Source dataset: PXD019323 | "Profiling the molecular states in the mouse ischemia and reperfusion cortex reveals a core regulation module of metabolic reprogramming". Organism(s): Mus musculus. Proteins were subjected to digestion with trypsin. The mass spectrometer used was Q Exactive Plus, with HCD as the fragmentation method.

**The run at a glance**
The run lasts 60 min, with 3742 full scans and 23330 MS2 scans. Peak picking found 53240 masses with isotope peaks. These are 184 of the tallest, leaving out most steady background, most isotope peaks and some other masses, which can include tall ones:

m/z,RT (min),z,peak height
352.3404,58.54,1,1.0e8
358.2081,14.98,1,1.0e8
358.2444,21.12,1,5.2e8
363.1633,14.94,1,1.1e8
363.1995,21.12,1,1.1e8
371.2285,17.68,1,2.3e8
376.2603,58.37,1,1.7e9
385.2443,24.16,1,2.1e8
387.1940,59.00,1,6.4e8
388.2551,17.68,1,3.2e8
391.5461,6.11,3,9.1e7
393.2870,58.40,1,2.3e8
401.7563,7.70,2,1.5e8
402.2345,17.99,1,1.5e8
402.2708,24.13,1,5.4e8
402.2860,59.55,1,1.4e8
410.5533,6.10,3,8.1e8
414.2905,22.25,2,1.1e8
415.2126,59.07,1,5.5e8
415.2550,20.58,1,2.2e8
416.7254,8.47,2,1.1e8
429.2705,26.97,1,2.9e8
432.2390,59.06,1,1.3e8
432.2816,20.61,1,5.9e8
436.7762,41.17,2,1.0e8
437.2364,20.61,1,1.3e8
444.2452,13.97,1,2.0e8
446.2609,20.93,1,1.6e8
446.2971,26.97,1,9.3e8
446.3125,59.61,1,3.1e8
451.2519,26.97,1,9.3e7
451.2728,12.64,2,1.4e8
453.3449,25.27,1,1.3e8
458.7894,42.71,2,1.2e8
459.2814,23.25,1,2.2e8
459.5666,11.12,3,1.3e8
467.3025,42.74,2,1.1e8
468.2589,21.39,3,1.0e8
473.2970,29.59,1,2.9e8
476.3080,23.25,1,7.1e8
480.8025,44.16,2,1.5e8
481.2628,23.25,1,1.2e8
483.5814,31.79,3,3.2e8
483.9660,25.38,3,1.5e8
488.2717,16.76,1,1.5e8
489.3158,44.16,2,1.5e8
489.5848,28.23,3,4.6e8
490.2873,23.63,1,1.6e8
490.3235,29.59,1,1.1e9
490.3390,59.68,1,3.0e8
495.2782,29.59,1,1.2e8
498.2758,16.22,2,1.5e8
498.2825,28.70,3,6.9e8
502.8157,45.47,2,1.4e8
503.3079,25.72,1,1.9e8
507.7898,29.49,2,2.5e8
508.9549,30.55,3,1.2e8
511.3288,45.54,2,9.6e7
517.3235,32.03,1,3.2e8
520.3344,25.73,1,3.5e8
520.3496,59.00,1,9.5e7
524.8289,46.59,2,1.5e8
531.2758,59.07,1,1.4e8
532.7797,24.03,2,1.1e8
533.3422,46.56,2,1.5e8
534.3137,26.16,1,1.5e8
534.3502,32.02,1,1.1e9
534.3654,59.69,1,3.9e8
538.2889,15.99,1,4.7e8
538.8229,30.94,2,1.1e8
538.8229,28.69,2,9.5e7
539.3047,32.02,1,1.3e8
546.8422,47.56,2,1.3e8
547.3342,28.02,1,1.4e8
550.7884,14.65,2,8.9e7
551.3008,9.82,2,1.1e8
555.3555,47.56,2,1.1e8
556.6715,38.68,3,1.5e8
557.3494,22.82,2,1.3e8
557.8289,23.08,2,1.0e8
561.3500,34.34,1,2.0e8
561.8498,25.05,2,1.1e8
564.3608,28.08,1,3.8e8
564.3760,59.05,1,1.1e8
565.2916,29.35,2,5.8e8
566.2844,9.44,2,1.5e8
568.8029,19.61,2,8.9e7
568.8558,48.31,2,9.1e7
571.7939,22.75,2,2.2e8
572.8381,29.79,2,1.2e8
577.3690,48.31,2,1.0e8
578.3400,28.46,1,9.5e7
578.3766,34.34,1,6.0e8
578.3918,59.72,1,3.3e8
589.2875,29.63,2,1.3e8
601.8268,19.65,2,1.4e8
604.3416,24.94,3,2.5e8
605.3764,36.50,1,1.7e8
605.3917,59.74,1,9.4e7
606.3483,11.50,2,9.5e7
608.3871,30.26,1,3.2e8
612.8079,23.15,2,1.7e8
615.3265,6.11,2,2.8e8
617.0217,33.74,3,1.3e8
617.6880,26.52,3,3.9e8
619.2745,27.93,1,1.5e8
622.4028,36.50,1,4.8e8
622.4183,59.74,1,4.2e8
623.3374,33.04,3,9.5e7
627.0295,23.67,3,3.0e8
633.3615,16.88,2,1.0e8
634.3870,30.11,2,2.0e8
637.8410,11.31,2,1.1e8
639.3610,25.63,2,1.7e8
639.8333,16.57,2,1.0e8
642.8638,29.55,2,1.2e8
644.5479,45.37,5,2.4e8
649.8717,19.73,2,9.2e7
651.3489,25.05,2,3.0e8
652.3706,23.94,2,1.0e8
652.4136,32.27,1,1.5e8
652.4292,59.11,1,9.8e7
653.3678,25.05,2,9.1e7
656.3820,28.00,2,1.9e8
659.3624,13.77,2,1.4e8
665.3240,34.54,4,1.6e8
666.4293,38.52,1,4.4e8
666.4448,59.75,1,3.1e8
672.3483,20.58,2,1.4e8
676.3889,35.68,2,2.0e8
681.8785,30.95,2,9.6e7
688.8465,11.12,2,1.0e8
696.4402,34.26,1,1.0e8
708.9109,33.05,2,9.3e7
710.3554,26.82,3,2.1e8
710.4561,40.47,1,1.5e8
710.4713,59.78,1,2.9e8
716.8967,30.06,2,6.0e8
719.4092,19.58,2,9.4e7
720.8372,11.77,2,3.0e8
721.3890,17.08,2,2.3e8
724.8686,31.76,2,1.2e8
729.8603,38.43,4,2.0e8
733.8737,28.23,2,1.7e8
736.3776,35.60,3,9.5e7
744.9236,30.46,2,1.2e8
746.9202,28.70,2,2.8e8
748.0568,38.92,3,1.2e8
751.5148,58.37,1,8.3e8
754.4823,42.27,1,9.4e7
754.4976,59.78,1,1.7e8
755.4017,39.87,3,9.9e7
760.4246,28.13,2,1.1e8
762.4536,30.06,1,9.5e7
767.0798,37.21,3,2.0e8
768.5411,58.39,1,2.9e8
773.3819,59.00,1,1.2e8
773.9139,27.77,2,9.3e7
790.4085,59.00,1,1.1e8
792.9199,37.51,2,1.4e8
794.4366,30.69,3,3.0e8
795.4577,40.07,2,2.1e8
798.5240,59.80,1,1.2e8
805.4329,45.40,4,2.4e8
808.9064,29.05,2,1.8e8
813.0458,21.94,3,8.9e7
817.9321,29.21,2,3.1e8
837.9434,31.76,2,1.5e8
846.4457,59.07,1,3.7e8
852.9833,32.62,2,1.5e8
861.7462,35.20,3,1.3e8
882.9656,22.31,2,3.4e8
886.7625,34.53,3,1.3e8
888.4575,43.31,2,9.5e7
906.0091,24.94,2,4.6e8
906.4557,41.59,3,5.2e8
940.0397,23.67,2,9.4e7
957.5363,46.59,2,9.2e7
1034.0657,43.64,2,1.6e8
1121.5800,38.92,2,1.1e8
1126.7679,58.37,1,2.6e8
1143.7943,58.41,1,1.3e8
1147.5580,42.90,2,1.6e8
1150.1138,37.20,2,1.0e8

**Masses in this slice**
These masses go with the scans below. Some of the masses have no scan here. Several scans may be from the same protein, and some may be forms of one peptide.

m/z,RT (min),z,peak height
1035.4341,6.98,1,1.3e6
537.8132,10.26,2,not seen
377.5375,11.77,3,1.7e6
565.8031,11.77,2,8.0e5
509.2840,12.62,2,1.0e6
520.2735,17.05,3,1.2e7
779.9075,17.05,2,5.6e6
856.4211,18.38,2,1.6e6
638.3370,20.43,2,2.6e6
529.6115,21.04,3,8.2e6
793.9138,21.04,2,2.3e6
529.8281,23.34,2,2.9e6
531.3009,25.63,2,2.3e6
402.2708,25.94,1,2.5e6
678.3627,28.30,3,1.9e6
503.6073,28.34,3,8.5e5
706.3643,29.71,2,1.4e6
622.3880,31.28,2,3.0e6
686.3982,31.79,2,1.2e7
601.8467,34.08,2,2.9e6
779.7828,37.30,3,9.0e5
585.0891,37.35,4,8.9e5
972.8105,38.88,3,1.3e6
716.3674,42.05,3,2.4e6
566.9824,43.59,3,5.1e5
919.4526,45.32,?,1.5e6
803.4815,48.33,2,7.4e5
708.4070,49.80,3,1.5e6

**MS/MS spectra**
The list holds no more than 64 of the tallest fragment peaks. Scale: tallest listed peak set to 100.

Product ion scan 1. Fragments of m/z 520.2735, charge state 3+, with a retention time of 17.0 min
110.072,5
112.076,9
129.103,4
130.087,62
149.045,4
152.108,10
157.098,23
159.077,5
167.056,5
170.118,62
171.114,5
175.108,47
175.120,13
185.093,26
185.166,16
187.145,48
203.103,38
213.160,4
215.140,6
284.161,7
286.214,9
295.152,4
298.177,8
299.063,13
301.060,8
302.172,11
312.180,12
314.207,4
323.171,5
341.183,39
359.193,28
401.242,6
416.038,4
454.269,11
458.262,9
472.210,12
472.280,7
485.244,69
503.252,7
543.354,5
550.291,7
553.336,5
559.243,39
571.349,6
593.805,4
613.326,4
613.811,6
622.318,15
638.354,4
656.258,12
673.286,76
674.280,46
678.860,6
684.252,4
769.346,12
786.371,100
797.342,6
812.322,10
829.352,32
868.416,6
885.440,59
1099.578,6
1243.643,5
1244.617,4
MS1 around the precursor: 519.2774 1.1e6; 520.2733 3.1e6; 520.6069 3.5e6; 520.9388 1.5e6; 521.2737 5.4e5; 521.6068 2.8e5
Interpreted peaks:
y1 +R	175.120
y2 +H	312.180
y3 +C[Carbamidomethyl]	472.210
y4 +S	559.243
y5 +N	673.286
y6 +I	786.371
y7 +V	885.440
y8 +K[hydroxyisobutyryl]	1099.578
y8++	550.291
y9++ +S	593.805
y10++ +G	622.318
y11++ +L	678.860
b2 +TT	203.103
y2-NH3	295.152
y5-NH3	656.258
y6-NH3	769.346
y7-NH3	868.416
b2-H2O	185.093
b3-H2O	298.177
a2	175.108
internal LG	171.114
internal VI-CO	185.166
internal TL-CO	187.145
internal VI	213.160
internal TL	215.140
internal SK[hydroxyisobutyryl]-H2O	284.161
internal K[hydroxyisobutyryl]V-CO	286.214
internal SK[hydroxyisobutyryl]	302.172
internal K[hydroxyisobutyryl]V	314.207
internal GSK[hydroxyisobutyryl]-H2O	341.183
internal GSK[hydroxyisobutyryl]	359.193
internal SK[hydroxyisobutyryl]V	401.242
internal GSK[hydroxyisobutyryl]V	458.262
internal LGSK[hydroxyisobutyryl]	472.280
immonium H	110.072
Sequence: TTLGSK[hydroxyisobutyryl]VINSC[Carbamidomethyl]HR
Assignment confidence: highly likely, 90%

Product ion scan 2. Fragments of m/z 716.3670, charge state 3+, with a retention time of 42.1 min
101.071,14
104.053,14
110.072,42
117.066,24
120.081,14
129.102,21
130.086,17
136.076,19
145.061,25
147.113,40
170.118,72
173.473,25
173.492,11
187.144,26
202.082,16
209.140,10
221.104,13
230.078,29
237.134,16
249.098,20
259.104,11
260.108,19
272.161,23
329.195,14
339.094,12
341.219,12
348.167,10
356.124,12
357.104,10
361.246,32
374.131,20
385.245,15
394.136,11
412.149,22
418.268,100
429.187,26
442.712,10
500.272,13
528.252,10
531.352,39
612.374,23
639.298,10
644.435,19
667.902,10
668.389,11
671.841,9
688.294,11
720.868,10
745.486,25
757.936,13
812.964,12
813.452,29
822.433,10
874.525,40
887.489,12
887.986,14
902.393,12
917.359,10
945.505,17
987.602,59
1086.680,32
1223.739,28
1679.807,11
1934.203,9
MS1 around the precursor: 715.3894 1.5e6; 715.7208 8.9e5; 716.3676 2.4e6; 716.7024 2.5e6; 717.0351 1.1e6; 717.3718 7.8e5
Interpreted peaks:
y1 +K	147.113
y2 +K[hydroxyisobutyryl]	361.246
y3 +G	418.268
y4 +I	531.352
y5 +L	644.435
y6 +T	745.486
y7 +E	874.525
y8 +I	987.602
y9 +V	1086.680
y10 +H	1223.739
y10++	612.374
y12++ +YQ	757.936
y14++ +MQ	887.489
b2 +GS	145.061
b3 +N	259.104
b4 +D	374.131
y1-H2O	129.102
y1-NH3	130.086
y13-H2O++	812.964
y13-NH3++	813.452
b4-H2O	356.124
b4-NH3	357.104
a2	117.066
internal SN	202.082
internal HV-CO	209.140
internal ND	230.078
internal HV	237.134
internal MQ	260.108
internal GK[hydroxyisobutyryl]	272.161
internal IGK[hydroxyisobutyryl]	385.245
internal YQH	429.187
immonium Q	101.071
immonium M	104.053
immonium H	110.072
immonium Y	136.076
y14++ 13C	887.986
Sequence: GSNDMQYQHVIETLIGK[hydroxyisobutyryl]K
Assignment confidence: highly likely, 90%

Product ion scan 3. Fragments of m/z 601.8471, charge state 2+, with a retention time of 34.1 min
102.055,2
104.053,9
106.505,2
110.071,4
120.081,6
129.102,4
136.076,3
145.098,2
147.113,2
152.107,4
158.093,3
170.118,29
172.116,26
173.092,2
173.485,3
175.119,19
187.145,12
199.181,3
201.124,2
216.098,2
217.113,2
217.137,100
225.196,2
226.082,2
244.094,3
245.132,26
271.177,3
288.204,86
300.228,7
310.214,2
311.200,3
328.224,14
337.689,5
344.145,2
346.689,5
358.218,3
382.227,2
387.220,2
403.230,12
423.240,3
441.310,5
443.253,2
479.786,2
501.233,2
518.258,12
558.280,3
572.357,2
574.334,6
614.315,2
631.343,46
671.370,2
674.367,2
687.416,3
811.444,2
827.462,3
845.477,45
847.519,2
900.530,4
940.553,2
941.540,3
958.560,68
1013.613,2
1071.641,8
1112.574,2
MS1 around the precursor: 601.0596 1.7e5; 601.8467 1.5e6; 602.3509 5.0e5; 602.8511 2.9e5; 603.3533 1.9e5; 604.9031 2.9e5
Interpreted peaks:
y1 +R	175.119
y2 +I	288.204
y3 +D	403.230
y4 +D	518.258
y5 +I	631.343
y6 +K[hydroxyisobutyryl]	845.477
y6++	423.240
y7 +L	958.560
y7++	479.786
y8 +I	1071.641
b2 +MI	245.132
b3 +L	358.218
y1-NH3	158.093
y2-NH3	271.177
y4-NH3	501.233
y5-NH3	614.315
y6-H2O	827.462
y7-H2O	940.553
y7-NH3	941.540
a2	217.137
internal LK[hydroxyisobutyryl]-CO	300.228
internal LK[hydroxyisobutyryl]	328.224
internal IDD	344.145
internal ILK[hydroxyisobutyryl]	441.310
internal K[hydroxyisobutyryl]ID	443.253
internal K[hydroxyisobutyryl]IDD	558.280
immonium M	104.053
Sequence: MILK[hydroxyisobutyryl]IDDIR
Assignment confidence: highly likely, 90%

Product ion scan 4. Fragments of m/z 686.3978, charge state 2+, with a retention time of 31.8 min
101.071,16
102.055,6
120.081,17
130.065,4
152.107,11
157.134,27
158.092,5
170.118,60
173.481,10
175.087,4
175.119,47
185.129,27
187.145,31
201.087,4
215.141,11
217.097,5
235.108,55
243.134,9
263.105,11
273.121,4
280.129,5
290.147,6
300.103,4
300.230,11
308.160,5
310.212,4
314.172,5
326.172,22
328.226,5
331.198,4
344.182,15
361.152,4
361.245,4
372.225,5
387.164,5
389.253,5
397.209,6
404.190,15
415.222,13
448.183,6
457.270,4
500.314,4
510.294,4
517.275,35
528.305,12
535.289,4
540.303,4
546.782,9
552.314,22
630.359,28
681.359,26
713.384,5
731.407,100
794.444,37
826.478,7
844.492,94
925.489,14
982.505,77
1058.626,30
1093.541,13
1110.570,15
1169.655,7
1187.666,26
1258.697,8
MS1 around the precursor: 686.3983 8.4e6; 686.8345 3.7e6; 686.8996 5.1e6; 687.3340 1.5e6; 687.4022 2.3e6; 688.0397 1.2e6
Interpreted peaks:
y1 +R	175.119
y2 +D	290.147
y3 +N	404.190
y4 +L	517.275
y5 +I	630.359
y6 +T	731.407
y7 +L	844.492
y8 +K[hydroxyisobutyryl]	1058.626
y9 +E	1187.666
y10 +A	1258.697
b2 +LA	185.129
b3 +E	314.172
b4 +K[hydroxyisobutyryl]	528.305
y1-NH3	158.092
y2-NH3	273.121
y3-NH3	387.164
y7-H2O	826.478
y9-H2O	1169.655
b4-H2O	510.294
a2	157.134
internal LT-CO	187.145
internal AE	201.087
internal LT	215.141
internal K[hydroxyisobutyryl]L-CO	300.230
internal EK[hydroxyisobutyryl]-H2O	326.172
internal K[hydroxyisobutyryl]L	328.226
internal EK[hydroxyisobutyryl]	344.182
internal AEK[hydroxyisobutyryl]-H2O	397.209
internal AEK[hydroxyisobutyryl]	415.222
internal EK[hydroxyisobutyryl]L	457.270
immonium E	102.055
Sequence: LAEK[hydroxyisobutyryl]LTILNDR
Assignment confidence: highly likely, 90%

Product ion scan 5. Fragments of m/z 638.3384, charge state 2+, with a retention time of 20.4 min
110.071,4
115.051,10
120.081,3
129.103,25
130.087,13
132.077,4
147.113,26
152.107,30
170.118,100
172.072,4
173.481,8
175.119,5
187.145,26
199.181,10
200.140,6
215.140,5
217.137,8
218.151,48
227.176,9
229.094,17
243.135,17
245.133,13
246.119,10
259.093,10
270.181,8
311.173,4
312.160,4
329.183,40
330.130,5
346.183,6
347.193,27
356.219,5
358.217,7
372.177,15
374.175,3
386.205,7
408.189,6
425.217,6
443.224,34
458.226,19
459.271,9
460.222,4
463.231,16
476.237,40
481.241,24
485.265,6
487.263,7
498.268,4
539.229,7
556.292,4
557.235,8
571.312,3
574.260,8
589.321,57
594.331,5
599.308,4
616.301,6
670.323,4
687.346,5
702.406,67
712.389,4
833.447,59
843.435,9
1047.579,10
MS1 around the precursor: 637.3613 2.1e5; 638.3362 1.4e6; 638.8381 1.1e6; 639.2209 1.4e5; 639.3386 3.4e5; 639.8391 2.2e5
Interpreted peaks:
y1 +K	147.113
y2 +A	218.151
y3 +E	347.193
y4 +E	476.237
y5 +I	589.321
y6 +I	702.406
y7 +M	833.447
y8 +K[hydroxyisobutyryl]	1047.579
b2 +GG	115.051
b3 +N	229.094
b4 +K[hydroxyisobutyryl]	443.224
b6 +MI	687.346
y1-H2O	129.103
y1-NH3	130.087
y2-H2O	200.140
y3-H2O	329.183
y4-H2O	458.226
y5-H2O	571.312
b4-H2O	425.217
b5-NH3	557.235
b6-NH3	670.323
internal GN	172.072
internal II-CO	199.181
internal IE-CO	215.140
internal MI-CO	217.137
internal II	227.176
internal IE	243.135
internal MI	245.133
internal EE	259.093
internal EEA	330.130
internal K[hydroxyisobutyryl]M	346.183
internal IIE	356.219
internal MII	358.217
internal IEE	372.177
internal GNK[hydroxyisobutyryl]	386.205
internal NK[hydroxyisobutyryl]M	460.222
internal IIEE	485.265
internal MIIE	487.263
Sequence: GGNK[hydroxyisobutyryl]MIIEEAK
Assignment confidence: highly likely, 90%

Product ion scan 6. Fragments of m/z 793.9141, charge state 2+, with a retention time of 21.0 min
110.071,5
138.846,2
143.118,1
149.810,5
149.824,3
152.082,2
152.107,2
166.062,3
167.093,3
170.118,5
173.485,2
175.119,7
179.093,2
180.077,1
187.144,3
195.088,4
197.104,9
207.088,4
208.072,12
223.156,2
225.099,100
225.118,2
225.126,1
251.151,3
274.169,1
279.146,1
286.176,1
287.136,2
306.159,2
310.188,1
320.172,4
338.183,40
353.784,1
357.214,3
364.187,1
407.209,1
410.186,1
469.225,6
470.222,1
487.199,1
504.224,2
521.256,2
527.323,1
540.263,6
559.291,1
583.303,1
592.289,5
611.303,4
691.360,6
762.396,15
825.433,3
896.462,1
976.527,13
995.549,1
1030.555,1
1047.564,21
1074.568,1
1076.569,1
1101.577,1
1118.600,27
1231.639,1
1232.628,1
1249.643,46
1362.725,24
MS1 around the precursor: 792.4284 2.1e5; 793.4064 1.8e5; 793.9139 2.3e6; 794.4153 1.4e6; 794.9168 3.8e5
Interpreted peaks:
y1 +R	175.119
y2 +M	306.159
y3 +T	407.209
y4 +N	521.256
y5 +A	592.289
y6 +V	691.360
y7 +A	762.396
y8 +K[hydroxyisobutyryl]	976.527
y9 +A	1047.564
y10 +A	1118.600
y11 +M	1249.643
y12 +I	1362.725
b2 +SH	225.099
b3 +I	338.183
b4 +M	469.225
b5 +A	540.263
b6 +A	611.303
b7 +K[hydroxyisobutyryl]	825.433
b8 +A	896.462
b9 +V	995.549
y4-NH3	504.224
y10-NH3	1101.577
y11-H2O	1231.639
y11-NH3	1232.628
b2-H2O	207.088
b3-H2O	320.172
a2	197.104
a3	310.188
a6	583.303
internal HI-CO	223.156
internal HI	251.151
internal AK[hydroxyisobutyryl]	286.176
internal ANT	287.136
internal AAK[hydroxyisobutyryl]	357.214
immonium H	110.071
Sequence: SHIMAAK[hydroxyisobutyryl]AVANTMR
Assignment confidence: highly likely, 90%

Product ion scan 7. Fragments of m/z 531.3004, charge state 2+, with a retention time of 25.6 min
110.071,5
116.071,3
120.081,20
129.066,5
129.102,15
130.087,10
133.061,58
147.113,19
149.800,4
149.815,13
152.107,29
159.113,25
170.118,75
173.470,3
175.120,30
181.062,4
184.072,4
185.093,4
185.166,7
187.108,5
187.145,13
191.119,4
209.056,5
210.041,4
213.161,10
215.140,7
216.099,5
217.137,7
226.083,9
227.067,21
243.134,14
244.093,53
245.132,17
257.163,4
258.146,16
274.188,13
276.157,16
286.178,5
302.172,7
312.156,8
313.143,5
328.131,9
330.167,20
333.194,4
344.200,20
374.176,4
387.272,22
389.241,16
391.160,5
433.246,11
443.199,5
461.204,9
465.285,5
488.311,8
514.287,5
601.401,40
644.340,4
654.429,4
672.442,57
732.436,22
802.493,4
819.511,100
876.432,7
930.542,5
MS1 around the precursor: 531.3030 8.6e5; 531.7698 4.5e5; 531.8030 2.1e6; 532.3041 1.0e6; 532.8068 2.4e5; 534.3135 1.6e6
Interpreted peaks:
y1 +K	147.113
y2 +E	276.157
y3 +I	389.241
y4 +V	488.311
y5 +L	601.401
y6 +M	732.436
b2 +DK[hydroxyisobutyryl]	330.167
b3 +M	461.204
y1-H2O	129.102
y1-NH3	130.087
y2-H2O	258.146
b2-H2O	312.156
b2-NH3	313.143
b3-H2O	443.199
a2	302.172
internal MLV	344.200
Sequence: DK[hydroxyisobutyryl]MLVIEK
Assignment confidence: highly likely, 90%

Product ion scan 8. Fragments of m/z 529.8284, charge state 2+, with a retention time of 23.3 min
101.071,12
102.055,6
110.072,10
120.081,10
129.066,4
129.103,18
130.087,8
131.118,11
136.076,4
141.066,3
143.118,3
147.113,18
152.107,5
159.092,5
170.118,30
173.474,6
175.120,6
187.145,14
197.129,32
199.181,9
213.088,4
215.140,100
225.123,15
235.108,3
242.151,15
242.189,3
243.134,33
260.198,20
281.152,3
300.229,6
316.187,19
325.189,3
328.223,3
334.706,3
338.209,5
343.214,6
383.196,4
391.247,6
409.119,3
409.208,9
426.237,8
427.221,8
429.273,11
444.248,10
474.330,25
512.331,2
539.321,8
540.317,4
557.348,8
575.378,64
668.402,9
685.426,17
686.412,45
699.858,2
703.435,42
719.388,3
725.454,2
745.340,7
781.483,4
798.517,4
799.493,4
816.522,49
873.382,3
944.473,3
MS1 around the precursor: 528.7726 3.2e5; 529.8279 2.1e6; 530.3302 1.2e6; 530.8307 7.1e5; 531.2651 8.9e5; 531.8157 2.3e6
Interpreted peaks:
y1 +K	147.113
y2 +L	260.198
y3 +K[hydroxyisobutyryl]	474.330
y4 +T	575.378
y5 +Q	703.435
y6 +L	816.522
b2 +EL	243.134
y1-H2O	129.103
y1-NH3	130.087
y2-H2O	242.189
y5-H2O	685.426
y5-NH3	686.412
y5-H2O++	343.214
y6-H2O	798.517
y6-NH3	799.493
b2-H2O	225.123
b3-H2O	338.209
a1	102.055
a2	215.140
a3	328.223
internal LQ	242.151
internal TK[hydroxyisobutyryl]	316.187
internal QTK[hydroxyisobutyryl]-H2O	426.237
internal TK[hydroxyisobutyryl]L	429.273
internal QTK[hydroxyisobutyryl]	444.248
immonium Q	101.071
Sequence: ELLQTK[hydroxyisobutyryl]LK
Assignment confidence: highly likely, 90%

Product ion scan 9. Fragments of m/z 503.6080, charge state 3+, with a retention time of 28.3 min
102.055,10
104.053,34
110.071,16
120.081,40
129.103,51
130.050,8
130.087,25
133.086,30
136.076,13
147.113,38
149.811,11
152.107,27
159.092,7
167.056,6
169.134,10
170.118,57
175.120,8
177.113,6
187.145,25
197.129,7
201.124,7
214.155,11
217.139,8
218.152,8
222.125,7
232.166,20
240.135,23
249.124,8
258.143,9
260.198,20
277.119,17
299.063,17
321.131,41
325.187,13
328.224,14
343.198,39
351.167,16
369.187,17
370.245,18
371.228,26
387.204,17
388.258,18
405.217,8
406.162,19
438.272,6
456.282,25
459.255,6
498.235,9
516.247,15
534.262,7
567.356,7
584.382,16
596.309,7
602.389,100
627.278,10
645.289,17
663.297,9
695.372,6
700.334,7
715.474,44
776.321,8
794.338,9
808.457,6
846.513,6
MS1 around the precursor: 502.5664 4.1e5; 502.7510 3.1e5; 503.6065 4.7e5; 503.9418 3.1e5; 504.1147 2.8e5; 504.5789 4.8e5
Interpreted peaks:
y1 +K	147.113
y2 +I	260.198
y3 +Q	388.258
y4 +K[hydroxyisobutyryl]	602.389
y5 +I	715.474
y6 +M	846.513
b2 +EK	258.143
b3 +F	405.217
b4 +E	534.262
b5 +E	663.297
b6 +M	794.338
y1-H2O	129.103
y1-NH3	130.087
y3-H2O	370.245
y3-NH3	371.228
y4-H2O	584.382
b2-H2O	240.135
b3-H2O	387.204
b4-H2O	516.247
b5-H2O	645.289
b6-H2O	776.321
a1	102.055
internal FE-CO	249.124
internal FE	277.119
internal IK[hydroxyisobutyryl]	328.224
internal K[hydroxyisobutyryl]Q	343.198
internal FEE	406.162
internal IK[hydroxyisobutyryl]Q	456.282
immonium M	104.053
immonium F	120.081
Sequence: EKFEEMIK[hydroxyisobutyryl]QIK
Assignment confidence: highly likely, 90%

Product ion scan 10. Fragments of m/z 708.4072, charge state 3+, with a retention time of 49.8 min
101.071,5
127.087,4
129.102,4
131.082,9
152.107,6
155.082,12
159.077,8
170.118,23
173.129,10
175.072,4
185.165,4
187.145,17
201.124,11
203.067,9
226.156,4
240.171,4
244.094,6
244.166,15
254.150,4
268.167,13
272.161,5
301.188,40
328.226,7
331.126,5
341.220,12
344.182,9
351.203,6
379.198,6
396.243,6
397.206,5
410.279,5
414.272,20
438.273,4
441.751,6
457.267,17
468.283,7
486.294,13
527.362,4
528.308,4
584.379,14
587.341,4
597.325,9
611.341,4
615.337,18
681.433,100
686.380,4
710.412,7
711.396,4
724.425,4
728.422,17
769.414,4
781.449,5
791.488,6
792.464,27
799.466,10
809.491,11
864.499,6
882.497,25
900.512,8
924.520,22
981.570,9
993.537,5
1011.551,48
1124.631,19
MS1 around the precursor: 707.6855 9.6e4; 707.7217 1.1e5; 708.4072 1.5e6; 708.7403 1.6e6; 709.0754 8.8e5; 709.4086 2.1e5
Interpreted peaks:
y2 +PK	244.166
y3 +G	301.188
y4 +L	414.272
y5 +L	527.362
y6 +G	584.379
y7 +P	681.433
y7++	341.220
y8 +Q	809.491
y9 +D	924.520
y10 +S	1011.551
y11 +L	1124.631
b2 +SA	159.077
b3 +L	272.161
b4 +K[hydroxyisobutyryl]	486.294
b5 +E	615.337
b6 +L	728.422
b7 +A	799.466
b8 +T	900.512
y1-H2O	129.102
y2-H2O	226.156
y8-NH3	792.464
y10-H2O	993.537
b3-H2O	254.150
b4-H2O	468.283
b5-H2O	597.325
b6-H2O	710.412
b6-NH3	711.396
b7-H2O	781.449
b8-H2O	882.497
b8-H2O++	441.751
b9-H2O	981.570
a2	131.082
a5	587.341
internal PG-CO	127.087
internal PG	155.082
internal TV-CO	173.129
internal SD-CO	175.072
internal TV	201.124
internal SD	203.067
internal DQ	244.094
internal PGL	268.167
internal LK[hydroxyisobutyryl]	328.226
internal SDQ	331.126
internal K[hydroxyisobutyryl]E	344.182
internal PGLLG	438.273
internal LK[hydroxyisobutyryl]E	457.267
internal ALK[hydroxyisobutyryl]E	528.308
immonium Q	101.071
Sequence: SALK[hydroxyisobutyryl]ELATVLSDQPGLLGPK
Assignment confidence: highly likely, 90%

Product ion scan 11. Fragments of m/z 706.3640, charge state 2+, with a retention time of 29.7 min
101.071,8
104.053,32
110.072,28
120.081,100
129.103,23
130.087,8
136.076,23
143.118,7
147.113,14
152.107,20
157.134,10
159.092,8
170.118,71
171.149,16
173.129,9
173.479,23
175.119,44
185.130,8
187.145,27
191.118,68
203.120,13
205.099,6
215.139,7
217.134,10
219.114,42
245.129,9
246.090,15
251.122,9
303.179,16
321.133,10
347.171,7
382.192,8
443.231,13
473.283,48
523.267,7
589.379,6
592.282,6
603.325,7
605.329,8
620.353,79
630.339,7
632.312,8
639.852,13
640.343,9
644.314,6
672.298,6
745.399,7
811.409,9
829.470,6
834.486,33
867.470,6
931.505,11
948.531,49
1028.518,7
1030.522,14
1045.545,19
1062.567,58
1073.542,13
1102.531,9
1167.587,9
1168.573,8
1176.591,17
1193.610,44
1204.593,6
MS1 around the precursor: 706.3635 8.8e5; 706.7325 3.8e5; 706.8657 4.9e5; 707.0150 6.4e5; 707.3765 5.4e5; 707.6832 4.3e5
Interpreted peaks:
y1 +R	175.119
y2 +Q	303.179
y4 +GL	473.283
y5 +F	620.353
y6 +K[hydroxyisobutyryl]	834.486
y7 +N	948.531
y8 +N	1062.567
y9 +M	1193.610
b2 +AF	219.114
y5-NH3	603.325
y7-NH3	931.505
y8-NH3	1045.545
y9-NH3	1176.591
a2	191.118
internal FG	205.099
internal MN	246.090
immonium Q	101.071
immonium M	104.053
immonium F	120.081
Sequence: AFMNNK[hydroxyisobutyryl]FGLQR
Assignment confidence: highly likely, 90%

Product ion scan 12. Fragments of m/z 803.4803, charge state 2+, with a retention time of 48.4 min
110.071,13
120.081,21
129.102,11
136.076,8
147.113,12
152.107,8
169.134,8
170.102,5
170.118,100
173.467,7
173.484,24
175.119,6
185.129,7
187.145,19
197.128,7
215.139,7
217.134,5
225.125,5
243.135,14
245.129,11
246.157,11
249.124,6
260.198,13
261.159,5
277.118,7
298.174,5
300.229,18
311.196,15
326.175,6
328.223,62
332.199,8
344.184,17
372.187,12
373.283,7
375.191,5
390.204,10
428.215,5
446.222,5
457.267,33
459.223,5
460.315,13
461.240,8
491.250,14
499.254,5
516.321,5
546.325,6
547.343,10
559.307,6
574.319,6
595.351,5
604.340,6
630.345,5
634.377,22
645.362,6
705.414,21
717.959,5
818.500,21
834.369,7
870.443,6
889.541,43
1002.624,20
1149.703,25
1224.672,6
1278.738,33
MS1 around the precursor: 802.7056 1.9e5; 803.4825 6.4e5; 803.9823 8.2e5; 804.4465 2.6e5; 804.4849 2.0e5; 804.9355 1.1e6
Interpreted peaks:
y1 +K	147.113
y2 +L	260.198
y3 +L	373.283
y4 +S	460.315
y5 +S	547.343
y6 +S	634.377
y7 +A	705.414
y8 +L	818.500
y9 +A	889.541
y10 +L	1002.624
y11 +F	1149.703
y12 +E	1278.738
b2 +LK[hydroxyisobutyryl]	328.223
b3 +E	457.267
b4 +F	604.340
y1-H2O	129.102
b2-NH3	311.196
a2	300.229
internal LA	185.129
internal EF-CO	249.124
internal FL	261.159
internal EF	277.118
internal K[hydroxyisobutyryl]E-H2O	326.175
internal FLA	332.199
internal K[hydroxyisobutyryl]E	344.184
internal SSSL	375.191
internal EFL	390.204
internal EFLA	461.240
internal K[hydroxyisobutyryl]EF	491.250
immonium F	120.081
Sequence: LK[hydroxyisobutyryl]EFLALASSSLLK
Assignment confidence: highly likely, 90%

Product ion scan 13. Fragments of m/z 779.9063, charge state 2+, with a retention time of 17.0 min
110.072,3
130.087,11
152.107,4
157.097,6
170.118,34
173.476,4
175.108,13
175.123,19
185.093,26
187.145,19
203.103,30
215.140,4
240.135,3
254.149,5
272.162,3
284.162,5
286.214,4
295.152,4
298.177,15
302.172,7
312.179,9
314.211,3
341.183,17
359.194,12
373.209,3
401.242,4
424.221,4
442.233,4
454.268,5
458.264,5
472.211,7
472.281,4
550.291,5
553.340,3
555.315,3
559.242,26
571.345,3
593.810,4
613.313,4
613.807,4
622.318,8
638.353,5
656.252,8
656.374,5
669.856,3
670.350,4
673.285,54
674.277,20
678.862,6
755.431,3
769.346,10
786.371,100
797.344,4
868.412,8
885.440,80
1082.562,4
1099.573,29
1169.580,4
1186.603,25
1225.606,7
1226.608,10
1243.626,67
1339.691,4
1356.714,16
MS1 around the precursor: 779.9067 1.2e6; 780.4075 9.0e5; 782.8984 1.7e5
Same neutral mass as scan 1, at another charge and at about the same time. The peaks in common include that scan's y5, y6, y7, y8, y8++, y9++, y10++ and y11++.
Interpreted peaks:
y2 +HR	312.179
y3 +C[Carbamidomethyl]	472.211
y4 +S	559.242
y5 +N	673.285
y6 +I	786.371
y7 +V	885.440
y8 +K[hydroxyisobutyryl]	1099.573
y8++	550.291
y9 +S	1186.603
y9++	593.810
y10 +G	1243.626
y10++	622.318
y11 +L	1356.714
y11++	678.862
b2 +TT	203.103
b4 +LG	373.209
y2-NH3	295.152
y6-NH3	769.346
y7-NH3	868.412
y9-NH3	1169.580
y10-H2O	1225.606
y10-NH3	1226.608
y10-H2O++	613.313
y10-NH3++	613.807
y11-NH3	1339.691
y11-H2O++	669.856
y11-NH3++	670.350
b2-H2O	185.093
b3-H2O	298.177
b5-H2O	442.233
b7-H2O	755.431
a2	175.108
internal TL-CO	187.145
internal TL	215.140
internal TLG-H2O	254.149
internal TLG	272.162
internal SK[hydroxyisobutyryl]-H2O	284.162
internal K[hydroxyisobutyryl]V-CO	286.214
internal SK[hydroxyisobutyryl]	302.172
internal K[hydroxyisobutyryl]V	314.211
internal GSK[hydroxyisobutyryl]-H2O	341.183
internal GSK[hydroxyisobutyryl]	359.194
internal SK[hydroxyisobutyryl]V	401.242
internal GSK[hydroxyisobutyryl]V	458.264
internal LGSK[hydroxyisobutyryl]	472.281
immonium H	110.072
Sequence: TTLGSK[hydroxyisobutyryl]VINSC[Carbamidomethyl]HR
Assignment confidence: highly likely, 90%

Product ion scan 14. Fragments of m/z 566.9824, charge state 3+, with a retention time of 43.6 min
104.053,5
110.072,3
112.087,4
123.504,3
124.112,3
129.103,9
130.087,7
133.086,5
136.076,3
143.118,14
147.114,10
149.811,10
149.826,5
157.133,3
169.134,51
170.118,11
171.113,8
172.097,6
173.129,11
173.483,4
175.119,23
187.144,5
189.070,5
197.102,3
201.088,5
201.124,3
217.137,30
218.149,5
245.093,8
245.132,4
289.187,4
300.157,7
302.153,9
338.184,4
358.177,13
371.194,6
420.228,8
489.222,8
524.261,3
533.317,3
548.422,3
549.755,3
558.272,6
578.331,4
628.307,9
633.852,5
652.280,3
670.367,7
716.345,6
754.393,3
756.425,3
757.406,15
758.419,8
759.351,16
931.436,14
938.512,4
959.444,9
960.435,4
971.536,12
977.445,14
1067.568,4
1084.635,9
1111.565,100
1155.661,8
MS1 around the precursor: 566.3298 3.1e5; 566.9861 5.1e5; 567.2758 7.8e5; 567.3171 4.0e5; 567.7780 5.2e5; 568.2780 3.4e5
Interpreted peaks:
y1 +K	147.114
y2 +A	218.149
y3 +A	289.187
y4 +M	420.228
y5 +I	533.317
y6 +H	670.367
y7 +S	757.406
y8 +K[hydroxyisobutyryl]	971.536
y9 +L	1084.635
y10 +A	1155.661
y10++	578.331
b2 +LM	245.132
b3 +G	302.153
y1-H2O	129.103
y1-NH3	130.087
y2-NH3	201.124
y11-H2O++	633.852
a2	217.137
internal GLE	300.157
internal SHI	338.184
internal GLEA	371.194
immonium M	104.053
immonium H	110.072
Sequence: LMGLEALK[hydroxyisobutyryl]SHIMAAK
Assignment confidence: highly likely, 90%

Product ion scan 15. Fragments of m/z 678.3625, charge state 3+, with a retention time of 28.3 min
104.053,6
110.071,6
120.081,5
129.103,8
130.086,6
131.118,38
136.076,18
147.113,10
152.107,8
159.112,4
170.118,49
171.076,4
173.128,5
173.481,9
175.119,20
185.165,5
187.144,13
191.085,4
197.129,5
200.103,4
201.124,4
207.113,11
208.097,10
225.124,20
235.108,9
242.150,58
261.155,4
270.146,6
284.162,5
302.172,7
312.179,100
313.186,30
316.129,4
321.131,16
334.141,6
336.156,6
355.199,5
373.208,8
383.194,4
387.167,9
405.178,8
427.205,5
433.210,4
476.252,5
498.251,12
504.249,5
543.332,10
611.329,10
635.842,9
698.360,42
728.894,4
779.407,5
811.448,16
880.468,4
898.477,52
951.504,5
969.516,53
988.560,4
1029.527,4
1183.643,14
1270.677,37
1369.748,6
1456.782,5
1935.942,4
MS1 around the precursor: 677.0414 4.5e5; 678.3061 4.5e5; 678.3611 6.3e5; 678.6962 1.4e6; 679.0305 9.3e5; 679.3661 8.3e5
Interpreted peaks:
y1 +R	175.119
y2 +H	312.179
y3 +D	427.205
y5 +LA	611.329
y6 +S	698.360
y7 +L	811.448
y8 +S	898.477
y9 +A	969.516
y10 +K[hydroxyisobutyryl]	1183.643
y11 +S	1270.677
y11++	635.842
y12 +V	1369.748
y13 +S	1456.782
y13++	728.894
b2 +LQ	242.150
b3 +A	313.186
b4 +Y	476.252
y8-H2O	880.468
y9-H2O	951.504
b2-NH3	225.124
internal SL-CO	173.128
internal QA	200.103
internal SL	201.124
internal AY-CO	207.113
internal AY	235.108
internal SK[hydroxyisobutyryl]-H2O	284.162
internal SK[hydroxyisobutyryl]	302.172
internal AYT	336.156
internal SK[hydroxyisobutyryl]A-H2O	355.199
internal SK[hydroxyisobutyryl]A	373.208
immonium H	110.071
immonium Y	136.076
Sequence: LQAYTSVSK[hydroxyisobutyryl]ASLSLADHR
Assignment confidence: highly likely, 90%

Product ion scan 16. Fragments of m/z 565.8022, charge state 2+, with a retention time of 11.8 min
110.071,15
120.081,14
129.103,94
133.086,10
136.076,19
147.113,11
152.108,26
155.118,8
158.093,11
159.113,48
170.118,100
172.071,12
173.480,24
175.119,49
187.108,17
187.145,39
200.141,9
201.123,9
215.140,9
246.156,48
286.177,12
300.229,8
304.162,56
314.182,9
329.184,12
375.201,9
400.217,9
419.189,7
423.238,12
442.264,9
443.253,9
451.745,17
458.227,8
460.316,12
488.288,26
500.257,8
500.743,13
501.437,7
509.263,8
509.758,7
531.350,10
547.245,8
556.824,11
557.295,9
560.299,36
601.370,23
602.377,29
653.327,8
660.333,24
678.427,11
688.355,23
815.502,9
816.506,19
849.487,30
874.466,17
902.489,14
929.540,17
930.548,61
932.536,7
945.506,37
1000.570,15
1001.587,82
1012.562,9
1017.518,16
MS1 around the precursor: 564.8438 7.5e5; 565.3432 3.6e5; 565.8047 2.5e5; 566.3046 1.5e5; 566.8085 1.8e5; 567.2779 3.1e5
Interpreted peaks:
y1 +R	175.119
y3 +TF	423.238
y4 +H	560.299
y5 +Q	688.355
y6 +K[hydroxyisobutyryl]	902.489
y6++	451.745
y7 +D	1017.518
y7++	509.263
b3 +LDK[hydroxyisobutyryl]	443.253
y1-NH3	158.093
y7-H2O++	500.257
a2	201.123
precursor-NH3++	557.295
immonium H	110.071
immonium F	120.081
Sequence: LDK[hydroxyisobutyryl]QHTFR
Assignment confidence: highly likely, 90%

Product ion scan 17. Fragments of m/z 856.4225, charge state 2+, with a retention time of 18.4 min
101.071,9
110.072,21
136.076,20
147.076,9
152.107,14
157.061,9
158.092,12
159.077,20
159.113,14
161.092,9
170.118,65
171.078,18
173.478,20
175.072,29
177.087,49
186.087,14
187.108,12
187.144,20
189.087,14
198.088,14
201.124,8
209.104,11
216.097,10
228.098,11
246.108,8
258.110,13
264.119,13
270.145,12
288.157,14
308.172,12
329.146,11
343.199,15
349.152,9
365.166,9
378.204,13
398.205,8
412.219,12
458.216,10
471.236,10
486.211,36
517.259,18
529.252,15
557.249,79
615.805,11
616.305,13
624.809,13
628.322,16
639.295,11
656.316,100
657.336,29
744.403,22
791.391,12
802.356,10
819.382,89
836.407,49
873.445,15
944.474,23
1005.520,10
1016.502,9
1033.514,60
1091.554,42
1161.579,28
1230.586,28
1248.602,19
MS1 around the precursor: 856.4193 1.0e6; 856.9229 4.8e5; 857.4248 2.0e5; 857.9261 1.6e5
Interpreted peaks:
y2 +SA	177.087
y3 +S	264.119
y4 +T	365.166
b2 +NA	186.087
b3 +Y	349.152
b4 +H	486.211
b5 +A	557.249
b6 +V	656.316
b7 +Y	819.382
b8 +K[hydroxyisobutyryl]	1033.514
b8++	517.259
b9 +Q	1161.579
b10 +S	1248.602
b10++	624.809
y2-H2O	159.077
y3-H2O	246.108
b6-NH3	639.295
b7-NH3	802.356
b10-H2O	1230.586
b10-H2O++	615.805
a2	158.092
a4	458.216
a5	529.252
a6	628.322
a7	791.391
a8	1005.520
internal SS-CO	147.076
internal SS-H2O	157.061
internal SV-CO	159.113
internal TS-CO	161.092
internal TS-H2O	171.078
internal SS	175.072
internal SV	187.108
internal TS	189.087
internal QS-H2O	198.088
internal VT	201.124
internal HA	209.104
internal QS	216.097
internal SVT-H2O	270.145
internal SVT	288.157
internal HAV	308.172
internal K[hydroxyisobutyryl]Q	343.199
internal YK[hydroxyisobutyryl]	378.204
internal YHAV	471.236
immonium Q	101.071
immonium H	110.072
immonium Y	136.076
b10-H2O++ 13C	616.305
Sequence: NAYHAVYK[hydroxyisobutyryl]QSVTSSA
Assignment confidence: highly likely, 90%

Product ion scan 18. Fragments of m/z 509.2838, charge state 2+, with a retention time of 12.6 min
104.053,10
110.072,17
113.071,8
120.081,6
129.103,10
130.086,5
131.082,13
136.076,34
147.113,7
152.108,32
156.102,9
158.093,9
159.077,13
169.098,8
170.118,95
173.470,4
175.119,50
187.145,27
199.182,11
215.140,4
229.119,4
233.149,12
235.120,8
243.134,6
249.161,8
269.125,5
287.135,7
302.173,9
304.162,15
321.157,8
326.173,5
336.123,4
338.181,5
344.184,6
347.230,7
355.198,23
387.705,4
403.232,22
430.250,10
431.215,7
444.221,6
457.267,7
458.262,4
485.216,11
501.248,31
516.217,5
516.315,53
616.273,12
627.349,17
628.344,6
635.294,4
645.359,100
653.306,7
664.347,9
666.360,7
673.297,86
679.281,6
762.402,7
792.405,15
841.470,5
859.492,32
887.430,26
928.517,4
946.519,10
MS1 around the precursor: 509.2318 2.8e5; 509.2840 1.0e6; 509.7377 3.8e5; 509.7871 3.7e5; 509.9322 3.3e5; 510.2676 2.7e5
Interpreted peaks:
y1 +R	175.119
y2 +E	304.162
y3 +V	403.232
y4 +L	516.315
y5 +E	645.359
y6 +K[hydroxyisobutyryl]	859.492
y6++	430.250
y7 +S	946.519
b2 +AS	159.077
y1-NH3	158.093
y2-NH3	287.135
y5-H2O	627.349
y7-H2O	928.517
b3-H2O	355.198
a2	131.082
internal SK[hydroxyisobutyryl]E	431.215
internal K[hydroxyisobutyryl]EL	457.267
Sequence: ASK[hydroxyisobutyryl]ELVER
Assignment confidence: highly likely, 90%

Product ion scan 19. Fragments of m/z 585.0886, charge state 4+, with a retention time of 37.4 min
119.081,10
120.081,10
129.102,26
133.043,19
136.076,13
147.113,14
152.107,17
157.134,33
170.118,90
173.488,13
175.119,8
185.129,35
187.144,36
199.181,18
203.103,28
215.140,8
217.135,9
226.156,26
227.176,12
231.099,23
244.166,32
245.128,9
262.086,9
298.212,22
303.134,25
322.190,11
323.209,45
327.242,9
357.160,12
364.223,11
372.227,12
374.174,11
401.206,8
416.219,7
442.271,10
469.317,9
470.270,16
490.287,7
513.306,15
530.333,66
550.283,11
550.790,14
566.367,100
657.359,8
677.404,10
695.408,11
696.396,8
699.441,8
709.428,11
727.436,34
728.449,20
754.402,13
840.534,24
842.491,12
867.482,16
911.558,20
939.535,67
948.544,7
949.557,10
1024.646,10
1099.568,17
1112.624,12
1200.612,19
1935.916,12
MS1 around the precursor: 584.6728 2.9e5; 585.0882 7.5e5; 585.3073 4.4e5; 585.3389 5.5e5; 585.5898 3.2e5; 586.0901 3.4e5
Interpreted peaks:
y1 +K	147.113
y2 +P	244.166
y4 +PK	469.317
y5 +P	566.367
y6 +E	695.408
y7 +F	842.491
y8 +P	939.535
y8++	470.270
y9 +C[Carbamidomethyl]	1099.568
y9++	550.283
y10 +T	1200.612
y11++ +L	657.359
y16++	948.544
b3 +KVV	327.242
b4 +D	442.271
b5 +A	513.306
b6 +K[hydroxyisobutyryl]	727.436
b6++	364.223
b7 +I	840.534
b8 +A	911.558
b9 +I	1024.646
y1-H2O	129.102
y2-H2O	226.156
y6-H2O	677.404
b6-H2O	709.428
a6	699.441
internal IAI	298.212
internal PPK	323.209
internal PFE	374.174
internal DAK[hydroxyisobutyryl]	401.206
immonium F	120.081
immonium C(cam)	133.043
y9++ 13C	550.790
Sequence: KVVDAK[hydroxyisobutyryl]IAILTC[Carbamidomethyl]PFEPPKPK
Assignment confidence: highly likely, 90%

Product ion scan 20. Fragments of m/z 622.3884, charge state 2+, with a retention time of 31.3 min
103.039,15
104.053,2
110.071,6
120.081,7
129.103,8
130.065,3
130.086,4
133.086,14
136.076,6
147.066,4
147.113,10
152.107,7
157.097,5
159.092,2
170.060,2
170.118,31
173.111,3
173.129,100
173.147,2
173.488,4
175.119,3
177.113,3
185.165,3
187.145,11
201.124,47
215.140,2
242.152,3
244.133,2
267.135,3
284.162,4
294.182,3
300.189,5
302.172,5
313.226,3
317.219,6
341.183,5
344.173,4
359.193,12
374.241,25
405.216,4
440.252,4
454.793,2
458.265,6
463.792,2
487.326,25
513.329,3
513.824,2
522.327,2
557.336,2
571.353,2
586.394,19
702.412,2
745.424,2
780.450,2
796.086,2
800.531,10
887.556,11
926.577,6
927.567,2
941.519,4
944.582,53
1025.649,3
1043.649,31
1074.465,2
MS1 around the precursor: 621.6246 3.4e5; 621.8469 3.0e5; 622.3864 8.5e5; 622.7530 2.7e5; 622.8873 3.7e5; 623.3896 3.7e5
Interpreted peaks:
y1 +K	147.113
y3 +GL	317.219
y4 +G	374.241
y5 +L	487.326
y6 +V	586.394
y7 +K[hydroxyisobutyryl]	800.531
y8 +S	887.556
y9 +G	944.582
y10 +V	1043.649
y10++	522.327
b2 +SI	201.124
b3 +V	300.189
b9	927.567
y1-H2O	129.103
y1-NH3	130.086
y9-H2O	926.577
y9-H2O++	463.792
y10-H2O	1025.649
y10-H2O++	513.329
a2	173.129
internal VG	157.097
internal SK[hydroxyisobutyryl]-H2O	284.162
internal SK[hydroxyisobutyryl]	302.172
internal GSK[hydroxyisobutyryl]-H2O	341.183
internal GSK[hydroxyisobutyryl]	359.193
internal VGSK[hydroxyisobutyryl]	458.265
Sequence: SIVGSK[hydroxyisobutyryl]VLGGLK
Assignment confidence: highly likely, 90%

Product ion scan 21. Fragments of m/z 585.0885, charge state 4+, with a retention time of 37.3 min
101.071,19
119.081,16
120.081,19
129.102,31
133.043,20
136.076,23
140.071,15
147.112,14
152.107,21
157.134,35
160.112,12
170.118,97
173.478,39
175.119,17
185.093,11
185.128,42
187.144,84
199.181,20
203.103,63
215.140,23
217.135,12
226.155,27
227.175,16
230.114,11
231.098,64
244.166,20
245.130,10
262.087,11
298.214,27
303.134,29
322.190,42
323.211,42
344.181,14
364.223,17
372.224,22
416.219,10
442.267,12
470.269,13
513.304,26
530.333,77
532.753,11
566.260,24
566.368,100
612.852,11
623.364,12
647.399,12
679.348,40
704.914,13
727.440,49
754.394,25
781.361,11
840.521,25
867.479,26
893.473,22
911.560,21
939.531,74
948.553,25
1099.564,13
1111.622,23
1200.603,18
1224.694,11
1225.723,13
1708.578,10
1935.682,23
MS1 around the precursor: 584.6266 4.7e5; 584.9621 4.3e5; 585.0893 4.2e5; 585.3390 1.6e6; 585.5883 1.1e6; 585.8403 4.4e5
The same precursor as scan 19 and at about the same time. The peaks in common include scan 19's b8, y1, y2, y5, y8, y8++, y9 and y10.
Interpreted peaks:
y1 +K	147.112
y2 +P	244.166
y5 +PPK	566.368
y8 +PFE	939.531
y8++	470.269
y9 +C[Carbamidomethyl]	1099.564
y10 +T	1200.603
b4	442.267
b5 +A	513.304
b6 +K[hydroxyisobutyryl]	727.440
b6++	364.223
b7 +I	840.521
b8 +A	911.560
y1-H2O	129.102
y2-H2O	226.155
internal IAI	298.214
internal PPK	323.211
immonium F	120.081
immonium C(cam)	133.043
Sequence: KVVDAK[hydroxyisobutyryl]IAILTC[Carbamidomethyl]PFEPPKPK
Assignment confidence: highly likely, 90%

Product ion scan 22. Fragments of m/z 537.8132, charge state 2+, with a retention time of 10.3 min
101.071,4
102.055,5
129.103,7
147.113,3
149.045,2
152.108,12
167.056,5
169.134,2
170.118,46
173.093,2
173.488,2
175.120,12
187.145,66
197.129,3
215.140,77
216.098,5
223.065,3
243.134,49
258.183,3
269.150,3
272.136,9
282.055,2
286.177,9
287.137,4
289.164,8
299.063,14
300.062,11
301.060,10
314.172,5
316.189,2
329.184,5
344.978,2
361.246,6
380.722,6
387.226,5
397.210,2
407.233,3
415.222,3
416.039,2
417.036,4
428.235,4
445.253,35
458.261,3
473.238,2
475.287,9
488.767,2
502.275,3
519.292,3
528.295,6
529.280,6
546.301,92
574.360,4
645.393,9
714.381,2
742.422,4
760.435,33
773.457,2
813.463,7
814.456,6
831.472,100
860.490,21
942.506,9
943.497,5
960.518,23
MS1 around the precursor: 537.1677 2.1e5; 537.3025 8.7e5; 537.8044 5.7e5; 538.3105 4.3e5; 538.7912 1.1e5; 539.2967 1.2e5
Interpreted peaks:
y1 +K	147.113
y2 +K[hydroxyisobutyryl]	361.246
y3 +N	475.287
y4 +V	574.360
y5 +A	645.393
y6 +Q	773.457
y6++	387.226
y7 +S	860.490
b2 +TI	215.140
b7	714.381
y1-H2O	129.103
y3-NH3	458.261
b2-H2O	197.129
a2	187.145
internal SQA	287.137
internal ISQ	329.184
immonium Q	101.071
Sequence: TISQAVNK[hydroxyisobutyryl]K
Assignment confidence: highly likely, 90%

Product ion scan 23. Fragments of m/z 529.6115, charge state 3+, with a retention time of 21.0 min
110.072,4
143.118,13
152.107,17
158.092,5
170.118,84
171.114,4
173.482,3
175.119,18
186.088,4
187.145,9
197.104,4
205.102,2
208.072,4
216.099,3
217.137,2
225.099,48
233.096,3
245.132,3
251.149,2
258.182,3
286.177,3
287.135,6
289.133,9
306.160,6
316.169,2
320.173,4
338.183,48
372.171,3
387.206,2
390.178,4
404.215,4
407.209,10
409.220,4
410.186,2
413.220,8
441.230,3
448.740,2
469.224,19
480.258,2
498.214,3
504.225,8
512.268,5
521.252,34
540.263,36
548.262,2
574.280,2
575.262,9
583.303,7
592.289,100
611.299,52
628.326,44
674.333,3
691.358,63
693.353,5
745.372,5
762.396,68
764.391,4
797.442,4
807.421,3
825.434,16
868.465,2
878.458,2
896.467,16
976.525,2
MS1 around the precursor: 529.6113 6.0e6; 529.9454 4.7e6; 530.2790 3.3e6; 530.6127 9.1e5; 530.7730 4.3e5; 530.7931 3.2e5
The same neutral mass as scan 6, at another charge and at about the same time. Shared peaks include scan 6's y1, y2, y3, y4, y5, y6, y7 and y8.
Interpreted peaks:
y1 +R	175.119
y2 +M	306.160
y3 +T	407.209
y4 +N	521.252
y5 +A	592.289
y6 +V	691.358
y7 +A	762.396
y8 +K[hydroxyisobutyryl]	976.525
b2 +SH	225.099
b3 +I	338.183
b4 +M	469.224
b5 +A	540.263
b6 +A	611.299
b7 +K[hydroxyisobutyryl]	825.434
b7++	413.220
b8 +A	896.467
b8++	448.740
y1-NH3	158.092
y2-NH3	289.133
y3-NH3	390.178
y4-NH3	504.225
y5-H2O	574.280
y5-NH3	575.262
y6-NH3	674.333
y7-NH3	745.372
y8-NH3++	480.258
b3-H2O	320.173
b7-H2O	807.421
b7-H2O++	404.215
b8-H2O	878.458
a2	197.104
a4	441.230
a5	512.268
a6	583.303
internal AV-CO	143.118
internal AV	171.114
internal AN	186.088
internal TM-CO	205.102
internal NT	216.099
internal IM-CO	217.137
internal TM	233.096
internal IM	245.132
internal HI	251.149
internal AK[hydroxyisobutyryl]-CO	258.182
internal AK[hydroxyisobutyryl]	286.177
internal ANT	287.135
internal IMA	316.169
internal IMAA	387.206
immonium H	110.072
Sequence: SHIMAAK[hydroxyisobutyryl]AVANTMR
Assignment confidence: highly likely, 90%

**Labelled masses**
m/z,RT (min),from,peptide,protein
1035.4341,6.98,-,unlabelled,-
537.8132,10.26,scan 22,TISQAVNK[hydroxyisobutyryl]K,Nckap1
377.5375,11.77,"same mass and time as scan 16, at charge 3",LDK[hydroxyisobutyryl]QHTFR,Eif3b
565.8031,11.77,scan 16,LDK[hydroxyisobutyryl]QHTFR,Eif3b
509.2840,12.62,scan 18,ASK[hydroxyisobutyryl]ELVER,Eif3b
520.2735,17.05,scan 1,TTLGSK[hydroxyisobutyryl]VINSC[Carbamidomethyl]HR,Cct5
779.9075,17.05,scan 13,TTLGSK[hydroxyisobutyryl]VINSC[Carbamidomethyl]HR,Cct5
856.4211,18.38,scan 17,NAYHAVYK[hydroxyisobutyryl]QSVTSSA,Nckap1
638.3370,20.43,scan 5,GGNK[hydroxyisobutyryl]MIIEEAK,Cct5
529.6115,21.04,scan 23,SHIMAAK[hydroxyisobutyryl]AVANTMR,Cct5
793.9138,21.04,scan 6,SHIMAAK[hydroxyisobutyryl]AVANTMR,Cct5
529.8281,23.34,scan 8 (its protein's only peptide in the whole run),ELLQTK[hydroxyisobutyryl]LK,Acsl3 (rests on one peptide)
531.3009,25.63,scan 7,DK[hydroxyisobutyryl]MLVIEK,Cct5
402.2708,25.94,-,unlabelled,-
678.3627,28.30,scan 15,LQAYTSVSK[hydroxyisobutyryl]ASLSLADHR,Nckap1
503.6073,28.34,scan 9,EKFEEMIK[hydroxyisobutyryl]QIK,Cct5
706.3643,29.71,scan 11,AFMNNK[hydroxyisobutyryl]FGLQR,Diaph2
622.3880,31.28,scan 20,SIVGSK[hydroxyisobutyryl]VLGGLK,Diaph2
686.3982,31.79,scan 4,LAEK[hydroxyisobutyryl]LTILNDR,Nckap1 (or a close relative)
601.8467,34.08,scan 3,MILK[hydroxyisobutyryl]IDDIR,Cct5
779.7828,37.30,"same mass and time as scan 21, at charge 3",KVVDAK[hydroxyisobutyryl]IAILTC[Carbamidomethyl]PFEPPKPK,Cct5
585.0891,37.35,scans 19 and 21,KVVDAK[hydroxyisobutyryl]IAILTC[Carbamidomethyl]PFEPPKPK,Cct5
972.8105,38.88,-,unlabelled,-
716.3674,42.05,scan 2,GSNDMQYQHVIETLIGK[hydroxyisobutyryl]K,Cct5
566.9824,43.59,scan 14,LMGLEALK[hydroxyisobutyryl]SHIMAAK,Cct5
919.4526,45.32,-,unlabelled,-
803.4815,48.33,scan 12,LK[hydroxyisobutyryl]EFLALASSSLLK,Nckap1
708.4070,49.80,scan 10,SALK[hydroxyisobutyryl]ELATVLSDQPGLLGPK,Nckap1

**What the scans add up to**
- Scans 1, 2, 3, 5, 6, 7, 9, 13, 14, 19, 21 and 23: 9 peptides of T-complex protein 1 subunit epsilon (Cct5, P80316). These scans cover residues 28-49, 171-183, 242-261, 283-293, 369-376, 389-399, 497-514 and 526-534 of its 541 residues.
- Scans 4, 10, 12, 15, 17 and 22: 6 peptides of Nck-associated protein 1 (Nckap1, P28660). These scans cover residues 13-23, 348-367, 493-510, 636-644, 1055-1068 and 1114-1128 of its 1128 residues. 1 of the peptides could also come from a close relative.
- Scans 11 and 20: 2 peptides of Protein diaphanous homolog 2 (Diaph2, O70566). These scans cover residues 141-152 and 238-248 of its 1098 residues.
- Scans 16 and 18: 2 peptides of Eukaryotic translation initiation factor 3 subunit B (Eif3b, Q8JZQ9). These scans cover residues 244-251 and 731-738 of its 803 residues.